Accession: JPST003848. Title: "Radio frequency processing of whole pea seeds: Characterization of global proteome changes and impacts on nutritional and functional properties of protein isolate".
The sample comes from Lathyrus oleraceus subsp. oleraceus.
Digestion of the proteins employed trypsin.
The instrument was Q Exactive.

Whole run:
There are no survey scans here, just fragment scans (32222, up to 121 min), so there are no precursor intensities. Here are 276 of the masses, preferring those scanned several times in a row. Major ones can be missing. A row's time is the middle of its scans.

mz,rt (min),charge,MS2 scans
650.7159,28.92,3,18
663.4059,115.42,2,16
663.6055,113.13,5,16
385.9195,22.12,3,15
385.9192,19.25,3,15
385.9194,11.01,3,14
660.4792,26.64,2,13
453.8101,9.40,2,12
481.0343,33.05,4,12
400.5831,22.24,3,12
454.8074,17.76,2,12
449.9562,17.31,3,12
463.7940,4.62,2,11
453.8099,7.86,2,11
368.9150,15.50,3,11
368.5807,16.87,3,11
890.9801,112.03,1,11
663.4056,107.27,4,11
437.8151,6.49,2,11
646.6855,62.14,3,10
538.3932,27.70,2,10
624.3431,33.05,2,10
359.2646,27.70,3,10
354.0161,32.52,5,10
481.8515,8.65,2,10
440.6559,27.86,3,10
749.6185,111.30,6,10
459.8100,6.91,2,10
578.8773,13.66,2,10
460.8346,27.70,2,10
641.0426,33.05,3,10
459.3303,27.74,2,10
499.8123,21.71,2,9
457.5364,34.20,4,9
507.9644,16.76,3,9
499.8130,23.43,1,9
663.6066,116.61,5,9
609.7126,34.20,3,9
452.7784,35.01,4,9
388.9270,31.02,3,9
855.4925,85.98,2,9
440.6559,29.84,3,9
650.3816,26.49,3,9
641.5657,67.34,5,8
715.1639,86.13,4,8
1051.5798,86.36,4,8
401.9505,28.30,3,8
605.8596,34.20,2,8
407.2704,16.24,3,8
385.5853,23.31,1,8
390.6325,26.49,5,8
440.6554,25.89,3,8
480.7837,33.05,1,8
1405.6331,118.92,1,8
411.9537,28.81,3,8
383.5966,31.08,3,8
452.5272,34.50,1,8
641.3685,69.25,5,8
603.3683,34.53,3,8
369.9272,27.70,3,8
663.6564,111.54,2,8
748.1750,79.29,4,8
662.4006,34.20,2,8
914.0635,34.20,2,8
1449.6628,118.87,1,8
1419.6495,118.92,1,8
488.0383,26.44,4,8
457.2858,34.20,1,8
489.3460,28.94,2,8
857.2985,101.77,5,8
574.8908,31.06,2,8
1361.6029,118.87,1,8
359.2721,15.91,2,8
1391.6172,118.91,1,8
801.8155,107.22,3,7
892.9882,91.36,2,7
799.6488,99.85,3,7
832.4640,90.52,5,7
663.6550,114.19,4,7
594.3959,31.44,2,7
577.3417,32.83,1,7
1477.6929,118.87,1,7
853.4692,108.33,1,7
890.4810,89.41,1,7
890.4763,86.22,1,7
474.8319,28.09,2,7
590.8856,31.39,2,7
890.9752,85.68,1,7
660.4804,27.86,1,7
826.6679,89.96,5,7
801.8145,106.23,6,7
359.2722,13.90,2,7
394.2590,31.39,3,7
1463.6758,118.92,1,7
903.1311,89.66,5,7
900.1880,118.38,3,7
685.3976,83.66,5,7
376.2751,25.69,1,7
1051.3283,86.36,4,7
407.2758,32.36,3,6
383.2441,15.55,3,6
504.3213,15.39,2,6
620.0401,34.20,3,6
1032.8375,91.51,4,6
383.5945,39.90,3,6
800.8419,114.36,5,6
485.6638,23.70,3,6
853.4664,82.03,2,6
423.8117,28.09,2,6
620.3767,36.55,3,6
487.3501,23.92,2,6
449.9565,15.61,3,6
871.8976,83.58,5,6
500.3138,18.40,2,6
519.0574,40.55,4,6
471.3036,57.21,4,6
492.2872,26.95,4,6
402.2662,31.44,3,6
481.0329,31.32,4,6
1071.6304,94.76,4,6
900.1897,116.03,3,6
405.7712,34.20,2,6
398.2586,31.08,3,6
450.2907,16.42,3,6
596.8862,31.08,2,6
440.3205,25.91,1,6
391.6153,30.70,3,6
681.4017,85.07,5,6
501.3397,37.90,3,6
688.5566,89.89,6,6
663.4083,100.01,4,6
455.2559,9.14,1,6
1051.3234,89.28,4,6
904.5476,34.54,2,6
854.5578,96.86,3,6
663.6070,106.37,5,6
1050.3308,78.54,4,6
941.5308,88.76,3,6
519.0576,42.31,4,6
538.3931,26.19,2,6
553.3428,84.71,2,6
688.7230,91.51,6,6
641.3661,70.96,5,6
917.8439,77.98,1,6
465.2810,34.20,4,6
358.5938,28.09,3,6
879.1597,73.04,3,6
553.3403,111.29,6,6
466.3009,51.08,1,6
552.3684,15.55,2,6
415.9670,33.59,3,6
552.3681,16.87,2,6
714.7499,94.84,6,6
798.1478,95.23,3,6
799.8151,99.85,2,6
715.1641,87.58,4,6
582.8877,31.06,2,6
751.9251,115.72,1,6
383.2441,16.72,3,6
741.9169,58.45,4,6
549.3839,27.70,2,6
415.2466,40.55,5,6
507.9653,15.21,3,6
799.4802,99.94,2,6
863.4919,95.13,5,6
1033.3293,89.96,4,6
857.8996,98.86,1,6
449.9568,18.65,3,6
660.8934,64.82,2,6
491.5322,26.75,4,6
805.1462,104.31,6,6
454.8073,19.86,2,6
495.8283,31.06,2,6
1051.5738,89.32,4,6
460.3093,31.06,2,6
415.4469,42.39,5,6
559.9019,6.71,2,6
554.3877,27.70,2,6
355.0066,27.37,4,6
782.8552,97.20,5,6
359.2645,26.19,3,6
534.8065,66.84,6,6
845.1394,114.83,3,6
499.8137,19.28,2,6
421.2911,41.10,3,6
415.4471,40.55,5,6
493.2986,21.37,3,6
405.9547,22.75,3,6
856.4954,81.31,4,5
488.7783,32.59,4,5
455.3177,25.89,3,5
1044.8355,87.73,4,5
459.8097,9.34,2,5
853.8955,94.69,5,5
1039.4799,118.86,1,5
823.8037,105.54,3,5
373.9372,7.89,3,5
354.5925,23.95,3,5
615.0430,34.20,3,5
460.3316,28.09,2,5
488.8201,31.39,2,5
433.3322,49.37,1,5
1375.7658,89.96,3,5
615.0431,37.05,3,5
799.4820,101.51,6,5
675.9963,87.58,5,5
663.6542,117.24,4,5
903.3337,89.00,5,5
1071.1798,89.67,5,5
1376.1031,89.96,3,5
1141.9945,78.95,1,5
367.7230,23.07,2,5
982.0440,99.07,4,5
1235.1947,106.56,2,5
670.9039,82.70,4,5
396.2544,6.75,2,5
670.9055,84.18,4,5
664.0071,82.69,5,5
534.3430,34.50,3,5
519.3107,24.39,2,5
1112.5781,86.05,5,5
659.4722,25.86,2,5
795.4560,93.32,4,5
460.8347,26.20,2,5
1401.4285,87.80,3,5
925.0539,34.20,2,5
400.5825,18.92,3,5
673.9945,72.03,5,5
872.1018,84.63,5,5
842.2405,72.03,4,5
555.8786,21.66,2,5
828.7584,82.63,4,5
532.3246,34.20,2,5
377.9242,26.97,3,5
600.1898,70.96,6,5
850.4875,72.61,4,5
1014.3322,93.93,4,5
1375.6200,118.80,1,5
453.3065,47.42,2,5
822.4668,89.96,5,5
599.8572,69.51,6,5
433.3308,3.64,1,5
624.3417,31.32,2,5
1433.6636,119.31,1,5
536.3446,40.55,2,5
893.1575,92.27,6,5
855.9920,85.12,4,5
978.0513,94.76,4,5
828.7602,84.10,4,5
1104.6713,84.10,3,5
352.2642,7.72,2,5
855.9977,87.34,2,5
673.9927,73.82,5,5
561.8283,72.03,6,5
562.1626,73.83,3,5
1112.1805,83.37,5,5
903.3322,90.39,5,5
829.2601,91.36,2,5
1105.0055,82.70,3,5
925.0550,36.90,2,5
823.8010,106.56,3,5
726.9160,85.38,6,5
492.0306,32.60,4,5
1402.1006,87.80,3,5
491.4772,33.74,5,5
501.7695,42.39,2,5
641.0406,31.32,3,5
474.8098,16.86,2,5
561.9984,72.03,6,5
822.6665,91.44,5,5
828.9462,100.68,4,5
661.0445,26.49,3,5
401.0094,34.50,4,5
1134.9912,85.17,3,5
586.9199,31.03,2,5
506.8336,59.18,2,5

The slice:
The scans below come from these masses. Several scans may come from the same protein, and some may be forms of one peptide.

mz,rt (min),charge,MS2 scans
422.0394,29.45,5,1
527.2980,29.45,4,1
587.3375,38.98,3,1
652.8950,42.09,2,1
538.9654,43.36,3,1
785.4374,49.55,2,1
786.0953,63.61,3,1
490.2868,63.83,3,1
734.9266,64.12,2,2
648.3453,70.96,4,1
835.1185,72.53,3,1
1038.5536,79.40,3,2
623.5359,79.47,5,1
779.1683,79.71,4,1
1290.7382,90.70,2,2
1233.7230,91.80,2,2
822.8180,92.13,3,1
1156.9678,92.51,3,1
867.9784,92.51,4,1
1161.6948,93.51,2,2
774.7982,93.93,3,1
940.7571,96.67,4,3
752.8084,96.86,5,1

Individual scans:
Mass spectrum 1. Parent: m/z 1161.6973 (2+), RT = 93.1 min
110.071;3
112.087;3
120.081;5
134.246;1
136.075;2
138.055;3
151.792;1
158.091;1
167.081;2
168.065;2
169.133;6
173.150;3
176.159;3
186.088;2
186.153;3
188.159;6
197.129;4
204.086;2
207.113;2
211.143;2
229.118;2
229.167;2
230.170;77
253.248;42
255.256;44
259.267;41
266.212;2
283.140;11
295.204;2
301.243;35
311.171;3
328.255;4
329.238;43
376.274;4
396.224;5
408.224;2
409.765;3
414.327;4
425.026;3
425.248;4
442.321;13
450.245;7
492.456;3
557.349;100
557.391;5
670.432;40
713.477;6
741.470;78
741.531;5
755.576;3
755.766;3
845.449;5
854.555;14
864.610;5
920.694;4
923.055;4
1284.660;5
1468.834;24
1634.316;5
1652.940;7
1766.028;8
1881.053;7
Sequences that fit:
  [+229.1629]-VLDLAIPVNRPGQLQSFLL (uncertain, 40%)
  [+229.1629]-VLDLAIPVNRPGQIQSFLL (uncertain, 40%)
  another sequence or form (outside chance, 20%)
From: Vicilin (P13918)
Matched peaks for the first candidate: 557.349 (b3), 741.470 (b5), 230.170 (whole tag), 329.238 (b1), 670.432 (b4), 301.243 (a1), 1468.834 (y13), 854.555 (b6), 442.321 (b2), 283.140 (int. PGQ), 1766.028 (y16), 1652.940 (y15), 1881.053 (y17), 713.477 (a5), 169.133 (int. PV-CO), 120.081 (imm F), 396.224 (int. PGQL), 197.129 (int. PV), 414.327 (a2), 112.087 (imm R-NH3), 311.171 (int. PVN), 211.143 (int. IP), 186.088 (int. GQ), 229.118 (int. LD), 158.091 (int. GQ-CO)

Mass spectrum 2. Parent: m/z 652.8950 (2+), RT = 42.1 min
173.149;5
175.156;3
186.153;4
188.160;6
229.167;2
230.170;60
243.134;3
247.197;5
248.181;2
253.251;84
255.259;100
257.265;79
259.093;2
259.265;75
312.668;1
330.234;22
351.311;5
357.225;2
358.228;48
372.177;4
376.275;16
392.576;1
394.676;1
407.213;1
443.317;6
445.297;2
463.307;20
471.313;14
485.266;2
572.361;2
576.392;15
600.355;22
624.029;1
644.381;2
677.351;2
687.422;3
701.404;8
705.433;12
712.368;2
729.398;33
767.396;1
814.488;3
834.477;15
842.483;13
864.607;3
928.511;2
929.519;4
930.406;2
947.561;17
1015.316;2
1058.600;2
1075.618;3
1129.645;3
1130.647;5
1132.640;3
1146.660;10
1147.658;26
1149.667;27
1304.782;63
Sequences that fit:
  [+229.1629]-QLEELSK[+229.1629] (uncertain, 50%)
  [+229.1629]-QIEELSK[+229.1629] (uncertain, 50%)
From: Vicilin (P13918)
Matched peaks for the first candidate: 1304.782 (prec), 230.170 (whole tag), 358.228 (b1), 729.398 (b4), 330.234 (a1), 600.355 (b3), 463.307 (y2), 947.561 (y6), 376.275 (y1), 576.392 (y3), 834.477 (y5), 471.313 (b2), 842.483 (b5), 705.433 (y4), 701.404 (a4), 443.317 (a2), 929.519 (b6), 372.177 (int. LEE), 687.422 (y4-H2O), 814.488 (a5), 445.297 (y2-H2O), 572.361 (a3), 644.381 (prec-NH3 2+), 712.368 (b4-NH3)

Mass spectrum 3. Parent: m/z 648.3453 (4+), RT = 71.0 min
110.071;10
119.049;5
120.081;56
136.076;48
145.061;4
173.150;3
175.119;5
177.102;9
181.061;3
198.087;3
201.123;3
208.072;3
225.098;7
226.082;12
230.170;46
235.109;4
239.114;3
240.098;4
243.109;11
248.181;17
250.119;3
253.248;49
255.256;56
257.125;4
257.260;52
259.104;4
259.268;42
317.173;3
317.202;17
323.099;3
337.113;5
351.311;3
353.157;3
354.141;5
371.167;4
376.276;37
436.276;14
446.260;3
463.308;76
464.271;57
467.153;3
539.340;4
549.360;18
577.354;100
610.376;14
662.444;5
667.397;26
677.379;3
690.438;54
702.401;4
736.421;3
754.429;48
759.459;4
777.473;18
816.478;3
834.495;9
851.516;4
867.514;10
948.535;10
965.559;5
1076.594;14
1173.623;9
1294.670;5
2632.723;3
Sequences that fit:
  [+229.1629]-SFLLSGNQNQQNYLSGFSK[+229.1629] (secure, 99%)
From: Vicilin (P13918)
Matched peaks: 577.354 (b3), 463.308 (y2), 464.271 (b2), 120.081 (imm F), 690.438 (b4), 136.076 (imm Y), 754.429 (y5), 230.170 (whole tag), 376.276 (y1), 667.397 (y4), 549.360 (a3), 777.473 (b5), 317.202 (b1), 1076.594 (b8), 610.376 (y3), 436.276 (a2), 243.109 (int. NQ), 867.514 (y6), 948.535 (b7), 834.495 (b6), 662.444 (a4), 257.125 (int. QQ), 371.167 (int. QNQ), 759.459 (b5-H2O), 145.061 (int. SG), 235.109 (int. FS), 259.104 (int. SGN), 816.478 (b6-H2O), 201.123 (int. LS), 446.260 (b2-H2O), 736.421 (y5-H2O)

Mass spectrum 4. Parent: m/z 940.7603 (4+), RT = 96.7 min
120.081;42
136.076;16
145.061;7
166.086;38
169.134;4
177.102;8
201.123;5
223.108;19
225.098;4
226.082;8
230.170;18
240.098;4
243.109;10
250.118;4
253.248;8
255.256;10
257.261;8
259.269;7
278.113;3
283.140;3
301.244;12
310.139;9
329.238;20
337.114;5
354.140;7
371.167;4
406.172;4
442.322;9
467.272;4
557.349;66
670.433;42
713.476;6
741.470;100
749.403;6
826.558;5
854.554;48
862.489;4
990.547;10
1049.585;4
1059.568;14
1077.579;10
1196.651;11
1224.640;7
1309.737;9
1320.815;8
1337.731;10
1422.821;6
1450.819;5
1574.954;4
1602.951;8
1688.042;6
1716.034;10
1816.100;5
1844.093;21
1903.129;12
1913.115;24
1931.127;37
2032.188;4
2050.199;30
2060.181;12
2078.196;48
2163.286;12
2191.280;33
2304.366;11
Sequences that fit:
  [+229.1629]-VLDLAIPVNRPGQLQSFLLSGNQNQQNYLSGF (secure, 99%)
From: Vicilin (P13918)
Matched peaks: 741.470 (b5), 557.349 (b3), 854.554 (b6), 2078.196 (b17), 120.081 (imm F), 670.433 (b4), 166.086 (y1), 1931.127 (b16), 2191.280 (b18), 2050.199 (a17), 1913.115 (b16-H2O), 1844.093 (b15), 329.238 (b1), 223.108 (y2), 230.170 (whole tag), 136.076 (imm Y), 2060.181 (b17-H2O), 2163.286 (a18), 1903.129 (a16), 301.244 (a1), 2304.366 (b19), 243.109 (int. NQ), 1716.034 (b14), 442.322 (b2), 310.139 (y3), 1320.815 (b10), 1602.951 (b13), 145.061 (int. SG), 713.476 (a5), 1688.042 (a14), 1816.100 (a15), 201.123 (int. LS), 826.558 (a6), 371.167 (int. QNQ), 250.118 (int. NY-CO), 1574.954 (a13), 467.272 (int. PVNR), 406.172 (int. QNY), 283.140 (int. PGQ), 278.113 (int. NY)

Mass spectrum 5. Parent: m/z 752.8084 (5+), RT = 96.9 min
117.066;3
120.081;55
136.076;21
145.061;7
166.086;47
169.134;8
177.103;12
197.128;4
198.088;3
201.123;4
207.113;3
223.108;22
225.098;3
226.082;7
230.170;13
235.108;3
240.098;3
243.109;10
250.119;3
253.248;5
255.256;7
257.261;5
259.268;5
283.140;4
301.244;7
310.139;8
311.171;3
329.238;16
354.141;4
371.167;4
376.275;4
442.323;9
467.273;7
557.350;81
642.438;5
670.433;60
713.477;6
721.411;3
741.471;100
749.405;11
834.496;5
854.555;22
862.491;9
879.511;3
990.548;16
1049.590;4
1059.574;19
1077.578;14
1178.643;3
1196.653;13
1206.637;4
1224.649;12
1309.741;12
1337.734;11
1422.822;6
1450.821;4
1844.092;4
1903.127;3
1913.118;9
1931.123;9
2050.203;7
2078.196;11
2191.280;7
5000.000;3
The same neutral mass as scan 4, at another charge and at about the same time. Shared peaks include that scan's b6, b15, b16, b17, b18, y1, y2 and y3.
Sequences that fit:
  [+229.1629]-VLDLAIPVNRPGQLQSFLLSGNQNQQNYLSGF (probable, 90%)
From: Vicilin (P13918)
Matched peaks: 741.471 (b5), 557.350 (b3), 670.433 (b4), 120.081 (imm F), 166.086 (y1), 223.108 (y2), 854.555 (b6), 136.076 (imm Y), 329.238 (b1), 230.170 (whole tag), 2078.196 (b17), 749.405 (prec-NH3 5+), 243.109 (int. NQ), 442.323 (b2), 1931.123 (b16), 1913.118 (b16-H2O), 169.134 (int. PV-CO), 310.139 (y3), 301.244 (a1), 467.273 (int. PVNR), 145.061 (int. SG), 2191.280 (b18), 2050.203 (a17), 713.477 (a5), 642.438 (a4), 201.123 (int. LS), 1844.092 (b15), 197.128 (int. PV), 283.140 (int. PGQ), 371.167 (int. QNQ), 311.171 (int. PVN), 1903.127 (a16), 117.066 (int. SG-CO), 235.108 (int. SF), 207.113 (int. SF-CO)

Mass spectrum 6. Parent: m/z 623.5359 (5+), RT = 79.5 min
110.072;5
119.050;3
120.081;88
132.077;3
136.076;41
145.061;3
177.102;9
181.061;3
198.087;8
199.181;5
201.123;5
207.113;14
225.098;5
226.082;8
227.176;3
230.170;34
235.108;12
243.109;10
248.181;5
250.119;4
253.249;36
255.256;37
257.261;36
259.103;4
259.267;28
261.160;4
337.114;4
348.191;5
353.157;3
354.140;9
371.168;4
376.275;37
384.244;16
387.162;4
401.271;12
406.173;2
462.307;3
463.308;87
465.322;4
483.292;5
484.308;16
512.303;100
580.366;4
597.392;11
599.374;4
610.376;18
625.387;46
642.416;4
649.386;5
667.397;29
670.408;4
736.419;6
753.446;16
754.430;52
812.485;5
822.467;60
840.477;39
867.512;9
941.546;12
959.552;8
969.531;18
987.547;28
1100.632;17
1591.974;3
Compared with scan 3, the neutral mass is about 523.29 Da heavier. The peaks in common include scan 3's y1, y2, y3, y4, y5 and y6. Moved by the same mass: that scan's b1 to 840.477 (b6 here), b2 to 987.547 (b7 here), b3 to 1100.632 (b8 here).
Sequences that fit:
  [+229.1629]-PGQLQSFLLSGNQNQQNYLSGFSK[+229.1629] (secure, 99%)
From: Vicilin (P13918)
Matched peaks: 512.303 (b3), 120.081 (imm F), 463.308 (y2), 822.467 (b6-H2O), 754.430 (y5), 625.387 (b4), 136.076 (imm Y), 840.477 (b6), 376.275 (y1), 230.170 (whole tag), 667.397 (y4), 987.547 (b7), 610.376 (y3), 969.531 (b7-H2O), 1100.632 (b8), 484.308 (a3), 753.446 (b5), 384.244 (b2), 207.113 (int. SF-CO), 235.108 (int. SF), 597.392 (a4), 243.109 (int. NQ), 867.512 (y6), 959.552 (a7), 736.419 (b5-NH3), 348.191 (int. SFL), 812.485 (a6), 199.181 (int. LL-CO), 649.386 (y4-H2O), 201.123 (int. LS), 371.168 (int. QNQ), 387.162 (int. SGNQ), 259.103 (int. SGN), 261.160 (int. FL), 145.061 (int. SG), 227.176 (int. LL), 406.173 (int. QNY)

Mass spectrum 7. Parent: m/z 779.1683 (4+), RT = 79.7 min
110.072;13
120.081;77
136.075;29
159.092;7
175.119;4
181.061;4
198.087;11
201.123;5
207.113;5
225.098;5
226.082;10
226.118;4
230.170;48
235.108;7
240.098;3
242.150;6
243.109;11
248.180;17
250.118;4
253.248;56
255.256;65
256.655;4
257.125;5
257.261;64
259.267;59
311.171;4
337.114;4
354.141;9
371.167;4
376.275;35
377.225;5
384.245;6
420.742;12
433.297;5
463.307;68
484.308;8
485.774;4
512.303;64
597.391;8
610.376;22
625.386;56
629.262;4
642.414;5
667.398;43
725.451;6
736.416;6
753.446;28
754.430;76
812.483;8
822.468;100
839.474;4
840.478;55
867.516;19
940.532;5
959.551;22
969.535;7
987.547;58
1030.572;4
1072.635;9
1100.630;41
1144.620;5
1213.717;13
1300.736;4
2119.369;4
Same neutral mass as scan 6, in a different charge state and at about the same time. Shared peaks include that scan's b7, b8, y1, y2, y3, y4, y5 and y6.
Sequences that fit:
  [+229.1629]-PGQLQSFLLSGNQNQQNYLSGFSK[+229.1629] (secure, 99%)
From: Vicilin (P13918)
Matched peaks: 822.468 (b6-H2O), 120.081 (imm F), 754.430 (y5), 463.307 (y2), 512.303 (b3), 987.547 (b7), 625.386 (b4), 840.478 (b6), 230.170 (whole tag), 667.398 (y4), 1100.630 (b8), 376.275 (y1), 136.075 (imm Y), 753.446 (b5), 610.376 (y3), 959.551 (a7), 867.516 (y6), 1213.717 (b9), 243.109 (int. NQ), 1072.635 (a8), 812.483 (a6), 484.308 (a3), 597.391 (a4), 235.108 (int. SF), 969.535 (b7-H2O), 725.451 (a5), 242.150 (int. QL), 384.245 (b2), 736.416 (b5-NH3), 201.123 (int. LS), 1144.620 (y8), 207.113 (int. SF-CO), 257.125 (int. QQ), 371.167 (int. QNQ), 1030.572 (y7), 1300.736 (b10)

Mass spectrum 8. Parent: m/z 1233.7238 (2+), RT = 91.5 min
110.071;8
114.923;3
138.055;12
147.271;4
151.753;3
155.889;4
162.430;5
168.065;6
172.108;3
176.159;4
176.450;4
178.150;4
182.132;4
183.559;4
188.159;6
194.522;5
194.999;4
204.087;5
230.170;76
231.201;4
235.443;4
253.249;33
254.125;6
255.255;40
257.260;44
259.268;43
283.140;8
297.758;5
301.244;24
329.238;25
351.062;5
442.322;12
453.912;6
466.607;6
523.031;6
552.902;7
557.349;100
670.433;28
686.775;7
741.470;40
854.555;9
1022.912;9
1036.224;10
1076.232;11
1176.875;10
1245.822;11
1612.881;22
Sequences that fit:
  [+229.1629]-VLDLAIPVNRPGQLQSFLLSG (uncertain, 45%)
  [+229.1629]-VLDLAIPVNRPGQIQSFLLSG (uncertain, 45%)
From: Vicilin (P13918)
Matched peaks for the first candidate: 557.349 (b3), 230.170 (whole tag), 741.470 (b5), 670.433 (b4), 329.238 (b1), 301.244 (a1), 1612.881 (y15), 442.322 (b2), 854.555 (b6), 283.140 (int. PGQ)

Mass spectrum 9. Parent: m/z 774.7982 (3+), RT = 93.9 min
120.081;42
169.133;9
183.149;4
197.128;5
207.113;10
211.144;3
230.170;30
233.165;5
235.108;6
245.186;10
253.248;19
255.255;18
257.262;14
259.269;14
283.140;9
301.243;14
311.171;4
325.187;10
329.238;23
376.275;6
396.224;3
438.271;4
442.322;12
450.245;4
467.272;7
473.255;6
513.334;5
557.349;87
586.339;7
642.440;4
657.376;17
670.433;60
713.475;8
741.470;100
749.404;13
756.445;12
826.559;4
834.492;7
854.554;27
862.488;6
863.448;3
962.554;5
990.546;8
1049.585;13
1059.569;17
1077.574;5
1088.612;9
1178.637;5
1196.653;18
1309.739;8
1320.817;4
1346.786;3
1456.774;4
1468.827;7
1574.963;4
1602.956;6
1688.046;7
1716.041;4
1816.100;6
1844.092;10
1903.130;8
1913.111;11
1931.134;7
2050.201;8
Sequences that fit:
  [+229.1629]-VLDLAIPVNRPGQLQSFLL (uncertain, 50%)
  [+229.1629]-VLDLAIPVNRPGQIQSFLL (uncertain, 50%)
From: Vicilin (P13918)
Matched peaks for the first candidate: 741.470 (b5), 557.349 (b3), 670.433 (b4), 120.081 (imm F), 230.170 (whole tag), 854.554 (b6), 329.238 (b1), 301.243 (a1), 442.322 (b2), 1913.111 (b16-H2O), 1844.092 (b15), 245.186 (y2), 207.113 (int. SF-CO), 169.133 (int. PV-CO), 283.140 (int. PGQ), 713.475 (a5), 1903.130 (a16), 1468.827 (y13), 467.272 (int. PVNR), 1931.134 (b16), 1688.046 (a14), 235.108 (int. SF), 1602.956 (b13), 1816.100 (a15), 197.128 (int. PV), 642.440 (a4), 311.171 (int. PVN), 1320.817 (b10), 183.149 (int. IP-CO), 1574.963 (a13), 1716.041 (b14), 826.559 (a6), 211.144 (int. IP), 396.224 (int. PGQL)

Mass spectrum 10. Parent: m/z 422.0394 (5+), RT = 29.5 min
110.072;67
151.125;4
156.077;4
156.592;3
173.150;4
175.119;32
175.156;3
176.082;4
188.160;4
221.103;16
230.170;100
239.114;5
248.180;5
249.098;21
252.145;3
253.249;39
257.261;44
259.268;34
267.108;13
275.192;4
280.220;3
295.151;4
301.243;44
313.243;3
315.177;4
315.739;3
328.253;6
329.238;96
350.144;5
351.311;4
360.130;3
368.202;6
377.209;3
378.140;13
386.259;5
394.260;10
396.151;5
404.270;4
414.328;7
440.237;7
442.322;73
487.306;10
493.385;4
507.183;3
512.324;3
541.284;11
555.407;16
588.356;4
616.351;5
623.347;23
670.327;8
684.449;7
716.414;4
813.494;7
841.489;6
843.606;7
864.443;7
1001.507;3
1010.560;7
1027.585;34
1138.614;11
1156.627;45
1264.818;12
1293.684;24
Sequences that fit:
  [+229.1629]-VLLEEHEK[+229.1629]ETQHR (secure, 99%)
From: Vicilin (P13918)
Matched peaks: 230.170 (whole tag), 329.238 (b1), 442.322 (b2), 110.072 (imm H), 1156.627 (y7), 301.243 (a1), 1027.585 (y6), 175.119 (y1), 1293.684 (y8), 249.098 (int. EH-H2O), 555.407 (b3), 267.108 (int. EH), 378.140 (int. EEH-H2O), 541.284 (y4), 1138.614 (y7-H2O), 487.306 (int. EK[+229.1629]), 670.327 (y5), 1010.560 (y6-NH3), 813.494 (b5), 414.328 (a2), 440.237 (y3), 684.449 (b4), 396.151 (int. EEH), 239.114 (int. EH-CO), 616.351 (int. EK[+229.1629]E), 295.151 (y2-NH3), 588.356 (int. K[+229.1629]ET), 716.414 (int. K[+229.1629]ETQ), 156.592 (y2 2+)

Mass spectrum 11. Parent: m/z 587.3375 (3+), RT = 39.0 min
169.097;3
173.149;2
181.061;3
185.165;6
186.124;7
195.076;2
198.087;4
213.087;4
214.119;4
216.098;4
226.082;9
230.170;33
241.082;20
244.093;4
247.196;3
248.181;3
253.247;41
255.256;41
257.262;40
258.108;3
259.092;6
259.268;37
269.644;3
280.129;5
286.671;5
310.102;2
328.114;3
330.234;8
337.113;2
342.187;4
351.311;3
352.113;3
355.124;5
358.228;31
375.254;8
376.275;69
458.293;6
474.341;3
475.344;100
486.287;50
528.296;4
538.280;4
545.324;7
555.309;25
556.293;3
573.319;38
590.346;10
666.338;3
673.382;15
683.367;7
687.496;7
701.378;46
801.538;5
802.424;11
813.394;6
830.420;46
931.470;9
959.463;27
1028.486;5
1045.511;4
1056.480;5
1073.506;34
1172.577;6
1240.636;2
Sequences that fit:
  [+229.1629]-QQSQEENVIVK[+229.1629] (secure, 99%)
From: Vicilin (P13918)
Matched peaks: 475.344 (y2), 376.275 (y1), 486.287 (b2), 701.378 (b4), 830.420 (b5), 573.319 (b3), 1073.506 (b7), 230.170 (whole tag), 358.228 (b1), 959.463 (b6), 555.309 (b3-H2O), 241.082 (int. EE-H2O), 673.382 (a4), 802.424 (a5), 226.082 (int. EN-H2O), 931.470 (a6), 330.234 (a1), 545.324 (a3), 683.367 (b4-H2O), 687.496 (y4), 186.124 (int. NV-CO), 458.293 (a2), 813.394 (b5-NH3), 259.092 (int. EE), 1172.577 (b8), 1056.480 (b7-NH3), 801.538 (y5), 1045.511 (a7), 214.119 (int. NV), 216.098 (int. QS), 198.087 (int. QS-H2O), 244.093 (int. EN), 556.293 (b3-NH3), 258.108 (int. QE)

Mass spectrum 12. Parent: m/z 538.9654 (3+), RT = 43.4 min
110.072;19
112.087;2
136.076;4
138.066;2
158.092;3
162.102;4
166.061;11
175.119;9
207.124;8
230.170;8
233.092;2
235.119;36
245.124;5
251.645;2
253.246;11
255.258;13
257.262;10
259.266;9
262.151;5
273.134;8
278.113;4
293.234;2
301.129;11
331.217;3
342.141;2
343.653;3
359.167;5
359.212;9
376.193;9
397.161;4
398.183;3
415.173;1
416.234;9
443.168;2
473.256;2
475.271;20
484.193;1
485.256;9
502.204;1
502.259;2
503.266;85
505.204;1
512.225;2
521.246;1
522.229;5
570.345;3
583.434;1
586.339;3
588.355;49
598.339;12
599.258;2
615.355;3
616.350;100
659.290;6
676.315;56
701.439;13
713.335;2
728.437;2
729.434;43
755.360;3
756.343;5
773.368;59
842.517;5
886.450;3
Sequences that fit:
  [+229.1629]-EGSLLLPHYNSR (uncertain, 50%)
  [+229.1629]-EGSILLPHYNSR (uncertain, 50%)
From: Vicilin (P13918)
Matched peaks for the first candidate: 616.350 (b4), 503.266 (b3), 773.368 (y6), 676.315 (y5), 588.355 (a4), 729.434 (b5), 235.119 (int. PH), 475.271 (a3), 110.072 (imm H), 701.439 (a5), 598.339 (b4-H2O), 301.129 (int. HY), 485.256 (b3-H2O), 175.119 (y1), 376.193 (y3), 416.234 (b2), 359.212 (b1), 230.170 (whole tag), 207.124 (int. PH-CO), 273.134 (int. HY-CO), 659.290 (y5-NH3), 756.343 (y6-NH3), 245.124 (y2-NH3), 522.229 (y4-NH3), 842.517 (b6), 262.151 (y2), 359.167 (y3-NH3), 136.076 (imm Y), 278.113 (int. YN), 886.450 (y7), 331.217 (a1), 398.183 (int. PHY), 158.092 (y1-NH3), 755.360 (y6-H2O), 512.225 (int. PHYN), 112.087 (imm R-NH3), 599.258 (int. PHYNS), 521.246 (y4-H2O), 415.173 (int. HYN), 502.204 (int. HYNS)

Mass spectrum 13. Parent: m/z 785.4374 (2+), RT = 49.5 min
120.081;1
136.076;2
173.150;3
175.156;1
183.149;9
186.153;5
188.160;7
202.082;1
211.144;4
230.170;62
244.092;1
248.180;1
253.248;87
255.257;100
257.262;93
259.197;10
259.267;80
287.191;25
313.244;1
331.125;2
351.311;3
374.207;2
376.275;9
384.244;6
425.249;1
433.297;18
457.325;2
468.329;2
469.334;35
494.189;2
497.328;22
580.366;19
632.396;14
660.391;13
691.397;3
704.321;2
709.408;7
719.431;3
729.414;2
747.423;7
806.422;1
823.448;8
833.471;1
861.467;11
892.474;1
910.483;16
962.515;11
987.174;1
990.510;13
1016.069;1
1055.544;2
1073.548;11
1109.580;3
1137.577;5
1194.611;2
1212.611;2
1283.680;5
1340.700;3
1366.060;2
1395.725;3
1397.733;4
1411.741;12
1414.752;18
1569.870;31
Sequences that fit:
  [+229.1629]-GPIYSNEFGK[+229.1629] (secure, 99%)
From: Vicilin (P13918)
Matched peaks: 230.170 (whole tag), 469.334 (a3), 1569.870 (prec), 287.191 (b1), 497.328 (b3), 580.366 (y3), 433.297 (y2), 910.483 (y6), 632.396 (a4), 990.510 (b7), 660.391 (b4), 1073.548 (y7), 861.467 (b6), 962.515 (a7), 259.197 (a1), 376.275 (y1), 823.448 (y5), 747.423 (b5), 709.408 (y4), 384.244 (b2), 1137.577 (b8), 1283.680 (y9), 1109.580 (a8), 691.397 (y4-H2O), 719.431 (a5), 136.076 (imm Y), 331.125 (int. SNE), 729.414 (b5-H2O), 704.321 (int. PIYSNE), 374.207 (int. PIY), 494.189 (int. YSNE), 1055.544 (y7-H2O), 806.422 (y5-NH3), 833.471 (a6), 892.474 (y6-H2O), 120.081 (imm F)

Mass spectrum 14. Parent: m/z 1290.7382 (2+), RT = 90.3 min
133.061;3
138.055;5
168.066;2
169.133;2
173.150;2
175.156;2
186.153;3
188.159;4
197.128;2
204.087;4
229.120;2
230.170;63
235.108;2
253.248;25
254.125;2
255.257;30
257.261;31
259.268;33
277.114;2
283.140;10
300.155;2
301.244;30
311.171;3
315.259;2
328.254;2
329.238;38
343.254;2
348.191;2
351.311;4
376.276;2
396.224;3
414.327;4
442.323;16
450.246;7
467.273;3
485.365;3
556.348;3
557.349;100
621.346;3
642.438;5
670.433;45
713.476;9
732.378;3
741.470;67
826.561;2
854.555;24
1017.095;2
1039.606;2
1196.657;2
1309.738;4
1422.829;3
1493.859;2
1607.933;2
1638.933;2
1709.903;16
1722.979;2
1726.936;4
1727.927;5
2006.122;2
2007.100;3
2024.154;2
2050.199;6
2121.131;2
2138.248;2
Sequences that fit:
  [+229.1629]-VLDLAIPVNRPGQLQSFLLSGN (uncertain, 45%)
  [+229.1629]-VLDLAIPVNRPGQIQSFLLSGN (uncertain, 45%)
From: Vicilin (P13918)
Matched peaks for the first candidate: 557.349 (b3), 741.470 (b5), 230.170 (whole tag), 670.433 (b4), 329.238 (b1), 301.244 (a1), 854.555 (b6), 442.323 (b2), 1709.903 (y16-NH3), 283.140 (int. PGQ), 713.476 (a5), 1727.927 (y16 13C), 642.438 (a4), 1726.936 (y16), 414.327 (a2), 133.061 (y1), 467.273 (int. PVNR), 311.171 (int. PVN), 2007.100 (y19-NH3), 396.224 (int. PGQL), 621.346 (int. PVNRPG), 2006.122 (y19-H2O), 348.191 (int. SFL), 826.561 (a6), 169.133 (int. PV-CO), 2121.131 (y20-H2O), 235.108 (int. SF), 1039.606 (b17 2+), 229.120 (int. LD), 300.155 (int. DLA), 197.128 (int. PV), 277.114 (y3)

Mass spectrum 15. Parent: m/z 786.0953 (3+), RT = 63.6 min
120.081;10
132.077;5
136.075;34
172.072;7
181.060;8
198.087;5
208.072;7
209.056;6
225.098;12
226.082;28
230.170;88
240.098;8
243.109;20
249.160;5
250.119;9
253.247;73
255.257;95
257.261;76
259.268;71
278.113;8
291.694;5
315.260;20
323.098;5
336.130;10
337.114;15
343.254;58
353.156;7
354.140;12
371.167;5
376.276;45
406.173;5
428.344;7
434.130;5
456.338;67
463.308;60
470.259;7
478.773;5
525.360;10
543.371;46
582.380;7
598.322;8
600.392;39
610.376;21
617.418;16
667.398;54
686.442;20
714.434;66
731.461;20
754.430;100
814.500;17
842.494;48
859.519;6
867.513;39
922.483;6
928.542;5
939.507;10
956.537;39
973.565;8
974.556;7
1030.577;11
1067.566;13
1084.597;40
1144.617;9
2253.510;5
Relative to scan 3, this peptide measures about 234.09 Da lighter. The peaks in common include scan 3's y1, y2, y3, y4, y5 and y6. Shifted by that mass: that scan's b4 to 456.338 (b2 here), b6 to 600.392 (b4 here), b7 to 714.434 (b5 here), b8 to 842.494 (b6 here).
Sequences that fit:
  [+229.1629]-LLSGNQNQQNYLSGFSK[+229.1629] (secure, 99%)
From: Vicilin (P13918)
Matched peaks: 754.430 (y5), 230.170 (whole tag), 456.338 (b2), 714.434 (b5), 463.308 (y2), 343.254 (b1), 667.398 (y4), 842.494 (b6), 543.371 (b3), 376.276 (y1), 1084.597 (b8), 956.537 (b7), 867.513 (y6), 600.392 (b4), 136.075 (imm Y), 610.376 (y3), 315.260 (a1), 686.442 (a5), 243.109 (int. NQ), 814.500 (a6), 1067.566 (b8-NH3), 1030.577 (y7), 525.360 (b3-H2O), 120.081 (imm F), 939.507 (b7-NH3), 250.119 (int. NY-CO), 1144.617 (y8), 278.113 (int. NY), 428.344 (a2), 582.380 (b4-H2O), 172.072 (int. GN), 928.542 (a7), 371.167 (int. QNQ), 406.173 (int. QNY)

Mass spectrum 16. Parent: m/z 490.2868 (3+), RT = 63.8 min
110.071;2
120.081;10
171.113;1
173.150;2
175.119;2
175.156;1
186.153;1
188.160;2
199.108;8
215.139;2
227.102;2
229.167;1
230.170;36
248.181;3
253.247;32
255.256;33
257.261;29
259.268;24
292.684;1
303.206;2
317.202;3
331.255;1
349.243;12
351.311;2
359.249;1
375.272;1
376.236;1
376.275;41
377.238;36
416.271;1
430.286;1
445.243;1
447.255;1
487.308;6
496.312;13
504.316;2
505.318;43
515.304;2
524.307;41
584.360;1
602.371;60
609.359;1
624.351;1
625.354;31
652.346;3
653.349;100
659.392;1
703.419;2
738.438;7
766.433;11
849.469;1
Sequences that fit:
  [+229.1629]-FFELTPEK[+229.1629] (uncertain, 50%)
  [+229.1629]-FFEITPEK[+229.1629] (uncertain, 50%)
From: Vicilin (P13918)
Matched peaks for the first candidate: 653.349 (b3), 602.371 (y3), 505.318 (y2), 376.275 (y1), 524.307 (b2), 230.170 (whole tag), 377.238 (b1), 625.354 (a3), 496.312 (a2), 349.243 (a1), 766.433 (b4), 120.081 (imm F), 199.108 (int. TP), 738.438 (a4), 487.308 (y2-H2O), 227.102 (int. PE), 215.139 (int. LT), 703.419 (y4), 359.249 (y1-NH3), 584.360 (y3-H2O), 292.684 (y3-H2O 2+), 849.469 (b5-H2O), 171.113 (int. TP-CO)

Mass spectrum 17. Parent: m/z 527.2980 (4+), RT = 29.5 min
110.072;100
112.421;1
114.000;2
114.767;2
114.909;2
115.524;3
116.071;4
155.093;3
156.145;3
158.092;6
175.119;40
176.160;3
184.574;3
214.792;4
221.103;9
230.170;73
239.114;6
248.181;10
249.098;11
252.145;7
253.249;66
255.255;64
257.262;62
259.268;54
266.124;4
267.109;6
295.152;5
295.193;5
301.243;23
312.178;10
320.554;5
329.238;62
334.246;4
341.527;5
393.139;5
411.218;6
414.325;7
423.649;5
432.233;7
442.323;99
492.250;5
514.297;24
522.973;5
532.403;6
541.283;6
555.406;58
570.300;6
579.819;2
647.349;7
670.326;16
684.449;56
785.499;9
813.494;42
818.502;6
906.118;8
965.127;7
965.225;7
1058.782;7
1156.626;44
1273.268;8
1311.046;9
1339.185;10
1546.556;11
The same neutral mass as scan 10, in a different charge state and at about the same time. The peaks in common include that scan's b2, b3, b4, b5, y1, y4, y5 and y7.
Sequences that fit:
  [+229.1629]-VLLEEHEK[+229.1629]ETQHR (secure, 99%)
From: Vicilin (P13918)
Matched peaks: 110.072 (imm H), 442.323 (b2), 230.170 (whole tag), 329.238 (b1), 555.406 (b3), 684.449 (b4), 1156.626 (y7), 813.494 (b5), 175.119 (y1), 514.297 (y6 2+), 301.243 (a1), 670.326 (y5), 249.098 (int. EH-H2O), 312.178 (y2), 785.499 (a5), 414.325 (a2), 647.349 (y8 2+), 541.283 (y4), 570.300 (y7-NH3 2+), 267.109 (int. EH), 239.114 (int. EH-CO), 158.092 (y1-NH3), 295.152 (y2-NH3), 266.124 (int. QH)

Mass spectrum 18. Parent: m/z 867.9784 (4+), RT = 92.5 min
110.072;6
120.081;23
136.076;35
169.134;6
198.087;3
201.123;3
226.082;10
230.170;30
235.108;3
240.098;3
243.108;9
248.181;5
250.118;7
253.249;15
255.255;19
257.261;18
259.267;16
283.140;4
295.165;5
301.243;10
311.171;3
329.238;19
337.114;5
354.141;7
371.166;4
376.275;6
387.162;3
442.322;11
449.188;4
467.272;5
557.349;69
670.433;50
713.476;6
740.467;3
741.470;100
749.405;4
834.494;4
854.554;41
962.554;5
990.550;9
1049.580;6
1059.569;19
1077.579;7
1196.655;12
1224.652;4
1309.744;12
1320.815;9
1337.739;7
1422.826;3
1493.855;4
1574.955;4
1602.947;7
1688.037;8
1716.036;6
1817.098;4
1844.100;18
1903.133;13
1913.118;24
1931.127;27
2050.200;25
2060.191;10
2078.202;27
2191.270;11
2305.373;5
Compared with scan 5, the neutral mass is about 291.12 Da lighter. The peaks in common include that scan's b3, b4, b5, b6, b15, b16, b17 and b18.
Sequences that fit:
  [+229.1629]-VLDLAIPVNRPGQLQSFLLSGNQNQQNYL (secure, 99%)
From: Vicilin (P13918)
Matched peaks: 741.470 (b5), 557.349 (b3), 670.433 (b4), 854.554 (b6), 136.076 (imm Y), 230.170 (whole tag), 1931.127 (b16), 2078.202 (b17), 2050.200 (a17), 1913.118 (b16-H2O), 120.081 (imm F), 329.238 (b1), 1844.100 (b15), 1903.133 (a16), 442.322 (b2), 2191.270 (b18), 2060.191 (b17-H2O), 301.243 (a1), 1320.815 (b10), 243.108 (int. NQ), 1688.037 (a14), 1602.947 (b13), 1716.036 (b14), 713.476 (a5), 467.272 (int. PVNR), 295.165 (y2), 283.140 (int. PGQ), 1574.955 (a13), 371.166 (int. QNQ), 311.171 (int. PVN), 387.162 (int. SGNQ), 201.123 (int. LS), 235.108 (int. SF)

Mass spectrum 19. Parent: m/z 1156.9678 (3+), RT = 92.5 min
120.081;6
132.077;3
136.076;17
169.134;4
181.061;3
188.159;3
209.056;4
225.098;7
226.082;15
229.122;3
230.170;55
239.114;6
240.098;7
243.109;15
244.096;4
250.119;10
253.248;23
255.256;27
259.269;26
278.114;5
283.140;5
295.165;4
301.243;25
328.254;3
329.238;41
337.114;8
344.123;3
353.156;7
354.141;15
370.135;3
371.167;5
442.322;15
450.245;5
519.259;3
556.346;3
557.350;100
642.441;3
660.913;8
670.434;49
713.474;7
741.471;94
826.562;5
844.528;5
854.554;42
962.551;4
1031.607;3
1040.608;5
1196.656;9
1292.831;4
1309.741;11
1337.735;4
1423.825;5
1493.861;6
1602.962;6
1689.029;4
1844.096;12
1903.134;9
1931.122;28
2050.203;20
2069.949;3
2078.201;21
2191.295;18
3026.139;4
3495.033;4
The same neutral mass as scan 18, in a different charge state and at about the same time. Shared peaks include scan 18's b5, b6, b13, b15, b16, b17, b18 and y2.
Sequences that fit:
  [+229.1629]-VLDLAIPVNRPGQLQSFLLSGNQNQQNYL (probable, 90%)
From: Vicilin (P13918)
Matched peaks: 557.350 (b3), 741.471 (b5), 230.170 (whole tag), 670.434 (b4), 854.554 (b6), 329.238 (b1), 1931.122 (b16), 301.243 (a1), 2078.201 (b17), 2050.203 (a17), 2191.295 (b18), 136.076 (imm Y), 442.322 (b2), 243.109 (int. NQ), 1844.096 (b15), 250.119 (int. NY-CO), 1903.134 (a16), 660.913 (b10 2+), 713.474 (a5), 120.081 (imm F), 1602.962 (b13), 283.140 (int. PGQ), 371.167 (int. QNQ), 278.114 (int. NY), 826.562 (a6), 295.165 (y2), 519.259 (y4-H2O), 642.441 (a4)

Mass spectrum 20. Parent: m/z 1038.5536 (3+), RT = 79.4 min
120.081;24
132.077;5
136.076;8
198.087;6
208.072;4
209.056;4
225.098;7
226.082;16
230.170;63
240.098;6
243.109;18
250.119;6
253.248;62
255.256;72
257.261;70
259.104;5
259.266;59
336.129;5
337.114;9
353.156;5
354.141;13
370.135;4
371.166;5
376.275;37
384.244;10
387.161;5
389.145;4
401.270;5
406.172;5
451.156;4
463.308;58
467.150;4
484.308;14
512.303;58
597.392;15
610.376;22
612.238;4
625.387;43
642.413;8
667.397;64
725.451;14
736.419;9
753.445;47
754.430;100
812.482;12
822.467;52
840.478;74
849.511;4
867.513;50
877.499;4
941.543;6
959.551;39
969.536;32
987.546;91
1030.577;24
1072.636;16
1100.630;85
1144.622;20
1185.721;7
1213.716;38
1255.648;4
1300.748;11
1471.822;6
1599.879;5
The same neutral mass as scan 6, at another charge and at about the same time. Shared peaks include scan 6's b7, b8, y1, y2, y3, y4, y5 and y6.
Sequences that fit:
  [+229.1629]-PGQLQSFLLSGNQNQQNYLSGFSK[+229.1629] (secure, 99%)
From: Vicilin (P13918)
Matched peaks: 754.430 (y5), 987.546 (b7), 1100.630 (b8), 840.478 (b6), 667.397 (y4), 230.170 (whole tag), 512.303 (b3), 463.308 (y2), 822.467 (b6-H2O), 867.513 (y6), 753.445 (b5), 625.387 (b4), 959.551 (a7), 1213.716 (b9), 376.275 (y1), 969.536 (b7-H2O), 120.081 (imm F), 1030.577 (y7), 610.376 (y3), 1144.622 (y8), 243.109 (int. NQ), 1072.636 (a8), 597.392 (a4), 484.308 (a3), 725.451 (a5), 812.482 (a6), 1300.748 (b10), 384.244 (b2), 736.419 (b5-NH3), 136.076 (imm Y), 1185.721 (a9), 1471.822 (b12), 406.172 (int. QNY), 259.104 (int. SGN), 1599.879 (b13), 387.161 (int. SGNQ), 371.166 (int. QNQ), 849.511 (y6-H2O), 1255.648 (y9-NH3)

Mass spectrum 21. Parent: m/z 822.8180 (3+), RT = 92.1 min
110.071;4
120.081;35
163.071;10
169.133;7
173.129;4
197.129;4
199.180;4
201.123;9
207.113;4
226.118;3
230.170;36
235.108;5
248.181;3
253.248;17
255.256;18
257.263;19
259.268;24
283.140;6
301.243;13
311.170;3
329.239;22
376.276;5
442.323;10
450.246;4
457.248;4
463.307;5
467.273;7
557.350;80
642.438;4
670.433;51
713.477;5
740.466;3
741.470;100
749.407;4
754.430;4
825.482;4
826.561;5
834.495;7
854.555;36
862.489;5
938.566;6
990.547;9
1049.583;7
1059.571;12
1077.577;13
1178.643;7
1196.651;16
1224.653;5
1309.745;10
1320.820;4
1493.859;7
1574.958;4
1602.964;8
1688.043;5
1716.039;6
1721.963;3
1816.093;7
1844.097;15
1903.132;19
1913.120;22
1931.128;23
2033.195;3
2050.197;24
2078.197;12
Sequences that fit:
  [+229.1629]-VLDLAIPVNRPGQLQSFLLSG (uncertain, 50%)
  [+229.1629]-VLDLAIPVNRPGQIQSFLLSG (uncertain, 50%)
From: Vicilin (P13918)
Matched peaks for the first candidate: 741.470 (b5), 557.350 (b3), 670.433 (b4), 230.170 (whole tag), 854.555 (b6), 120.081 (imm F), 2050.197 (a17), 1931.128 (b16), 1913.120 (b16-H2O), 329.239 (b1), 1903.132 (a16), 1844.097 (b15), 301.243 (a1), 2078.197 (b17), 442.323 (b2), 163.071 (y2), 201.123 (int. LS), 1602.964 (b13), 467.273 (int. PVNR), 169.133 (int. PV-CO), 1816.093 (a15), 1716.039 (b14), 283.140 (int. PGQ), 826.561 (a6), 1688.043 (a14), 235.108 (int. SF), 713.477 (a5), 207.113 (int. SF-CO), 173.129 (int. LS-CO), 1574.958 (a13), 749.407 (y14-H2O 2+), 642.438 (a4), 1320.820 (b10), 197.129 (int. PV), 311.170 (int. PVN)

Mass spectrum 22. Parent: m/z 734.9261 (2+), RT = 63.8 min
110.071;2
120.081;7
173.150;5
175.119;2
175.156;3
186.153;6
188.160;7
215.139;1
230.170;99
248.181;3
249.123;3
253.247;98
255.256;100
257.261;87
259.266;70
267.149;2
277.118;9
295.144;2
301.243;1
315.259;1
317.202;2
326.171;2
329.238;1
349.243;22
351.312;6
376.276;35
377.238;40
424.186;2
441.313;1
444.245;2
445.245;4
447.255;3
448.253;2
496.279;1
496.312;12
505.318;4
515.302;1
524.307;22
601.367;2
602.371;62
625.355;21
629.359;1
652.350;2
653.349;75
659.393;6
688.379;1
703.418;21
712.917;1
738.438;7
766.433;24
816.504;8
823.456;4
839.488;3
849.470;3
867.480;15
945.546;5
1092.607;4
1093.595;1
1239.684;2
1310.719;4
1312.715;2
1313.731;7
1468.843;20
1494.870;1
Sequences that fit:
  [+229.1629]-FFELTPEK[+229.1629] (uncertain, 50%)
  [+229.1629]-FFEITPEK[+229.1629] (uncertain, 50%)
From: Vicilin (P13918)
Matched peaks for the first candidate: 230.170 (whole tag), 653.349 (b3), 602.371 (y3), 377.238 (b1), 376.276 (y1), 766.433 (b4), 349.243 (a1), 524.307 (b2), 625.355 (a3), 703.418 (y4), 1468.843 (prec), 867.480 (b5), 496.312 (a2), 816.504 (y5), 738.438 (a4), 120.081 (imm F), 945.546 (y6), 505.318 (y2), 1092.607 (y7), 839.488 (a5), 849.470 (b5-H2O)

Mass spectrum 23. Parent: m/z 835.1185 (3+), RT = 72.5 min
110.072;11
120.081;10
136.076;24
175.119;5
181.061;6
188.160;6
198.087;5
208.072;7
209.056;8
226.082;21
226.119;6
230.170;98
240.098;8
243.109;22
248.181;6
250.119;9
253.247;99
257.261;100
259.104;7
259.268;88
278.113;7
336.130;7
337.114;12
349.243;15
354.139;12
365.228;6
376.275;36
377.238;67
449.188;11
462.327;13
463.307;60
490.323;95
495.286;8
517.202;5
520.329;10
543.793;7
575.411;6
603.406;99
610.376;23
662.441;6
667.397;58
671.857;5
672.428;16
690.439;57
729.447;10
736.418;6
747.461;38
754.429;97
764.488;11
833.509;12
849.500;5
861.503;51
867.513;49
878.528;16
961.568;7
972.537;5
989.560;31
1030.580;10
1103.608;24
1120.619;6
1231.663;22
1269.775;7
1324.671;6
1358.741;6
Compared with scan 3, this peptide measures about 87.02 Da lighter. Recurring here: that scan's y1, y2, y3, y4, y5 and y6. Moved by the same mass: that scan's b4 to 603.406 (b3 here), b5 to 690.439 (b4 here), b6 to 747.461 (b5 here), b7 to 861.503 (b6 here), b8 to 989.560 (b7 here).
Sequences that fit:
  [+229.1629]-FLLSGNQNQQNYLSGFSK[+229.1629] (secure, 99%)
From: Vicilin (P13918)
Matched peaks: 603.406 (b3), 230.170 (whole tag), 754.429 (y5), 490.323 (b2), 377.238 (b1), 463.307 (y2), 667.397 (y4), 690.439 (b4), 861.503 (b6), 867.513 (y6), 747.461 (b5), 376.275 (y1), 989.560 (b7), 1103.608 (b8), 136.076 (imm Y), 610.376 (y3), 1231.663 (b9), 243.109 (int. NQ), 672.428 (b4-H2O), 349.243 (a1), 462.327 (a2), 833.509 (a6), 729.447 (b5-H2O), 1030.580 (y7), 120.081 (imm F), 250.119 (int. NY-CO), 278.113 (int. NY), 961.568 (a7), 259.104 (int. SGN), 662.441 (a4), 736.418 (y5-H2O), 575.411 (a3), 849.500 (y6-H2O), 972.537 (b7-NH3)

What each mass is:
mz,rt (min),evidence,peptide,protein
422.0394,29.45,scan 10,[+229.1629]-VLLEEHEK[+229.1629]ETQHR,Vicilin (P13918)
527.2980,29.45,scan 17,[+229.1629]-VLLEEHEK[+229.1629]ETQHR,Vicilin (P13918)
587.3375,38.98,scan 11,[+229.1629]-QQSQEENVIVK[+229.1629],Vicilin (P13918)
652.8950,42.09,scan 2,[+229.1629]-QLEELSK[+229.1629] (I or L uncertain),Vicilin (P13918)
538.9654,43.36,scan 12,[+229.1629]-EGSLLLPHYNSR (I or L uncertain),Vicilin (P13918)
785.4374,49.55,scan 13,[+229.1629]-GPIYSNEFGK[+229.1629],Vicilin (P13918)
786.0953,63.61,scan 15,[+229.1629]-LLSGNQNQQNYLSGFSK[+229.1629],Vicilin (P13918)
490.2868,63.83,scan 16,[+229.1629]-FFELTPEK[+229.1629] (I or L uncertain),Vicilin (P13918)
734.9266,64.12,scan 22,[+229.1629]-FFELTPEK[+229.1629] (I or L uncertain),Vicilin (P13918)
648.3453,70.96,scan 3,[+229.1629]-SFLLSGNQNQQNYLSGFSK[+229.1629],Vicilin (P13918)
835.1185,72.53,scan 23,[+229.1629]-FLLSGNQNQQNYLSGFSK[+229.1629],Vicilin (P13918)
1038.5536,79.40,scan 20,[+229.1629]-PGQLQSFLLSGNQNQQNYLSGFSK[+229.1629],Vicilin (P13918)
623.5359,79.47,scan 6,[+229.1629]-PGQLQSFLLSGNQNQQNYLSGFSK[+229.1629],Vicilin (P13918)
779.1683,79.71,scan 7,[+229.1629]-PGQLQSFLLSGNQNQQNYLSGFSK[+229.1629],Vicilin (P13918)
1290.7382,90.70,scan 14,[+229.1629]-VLDLAIPVNRPGQLQSFLLSGN (I or L uncertain),Vicilin (P13918)
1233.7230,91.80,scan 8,[+229.1629]-VLDLAIPVNRPGQLQSFLLSG (I or L uncertain),Vicilin (P13918)
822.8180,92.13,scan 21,[+229.1629]-VLDLAIPVNRPGQLQSFLLSG (I or L uncertain),Vicilin (P13918)
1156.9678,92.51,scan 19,[+229.1629]-VLDLAIPVNRPGQLQSFLLSGNQNQQNYL,Vicilin (P13918)
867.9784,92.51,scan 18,[+229.1629]-VLDLAIPVNRPGQLQSFLLSGNQNQQNYL,Vicilin (P13918)
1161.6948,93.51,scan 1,[+229.1629]-VLDLAIPVNRPGQLQSFLL (I or L uncertain),Vicilin (P13918)
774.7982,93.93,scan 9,[+229.1629]-VLDLAIPVNRPGQLQSFLL (I or L uncertain),Vicilin (P13918)
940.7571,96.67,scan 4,[+229.1629]-VLDLAIPVNRPGQLQSFLLSGNQNQQNYLSGF,Vicilin (P13918)
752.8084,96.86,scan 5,[+229.1629]-VLDLAIPVNRPGQLQSFLLSGNQNQQNYLSGF,Vicilin (P13918)

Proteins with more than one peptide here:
- Scans 1, 2, 3, 4, 5, 6, 7, 8, 9, 10, 11, 12, 13, 14, 15, 16, 17, 18, 19, 20, 21, 22 and 23: 15 peptides of Vicilin (P13918). These scans cover residues 146-179, 196-208, 216-226, 231-237, 260-277 and 295-306 of its 459 residues.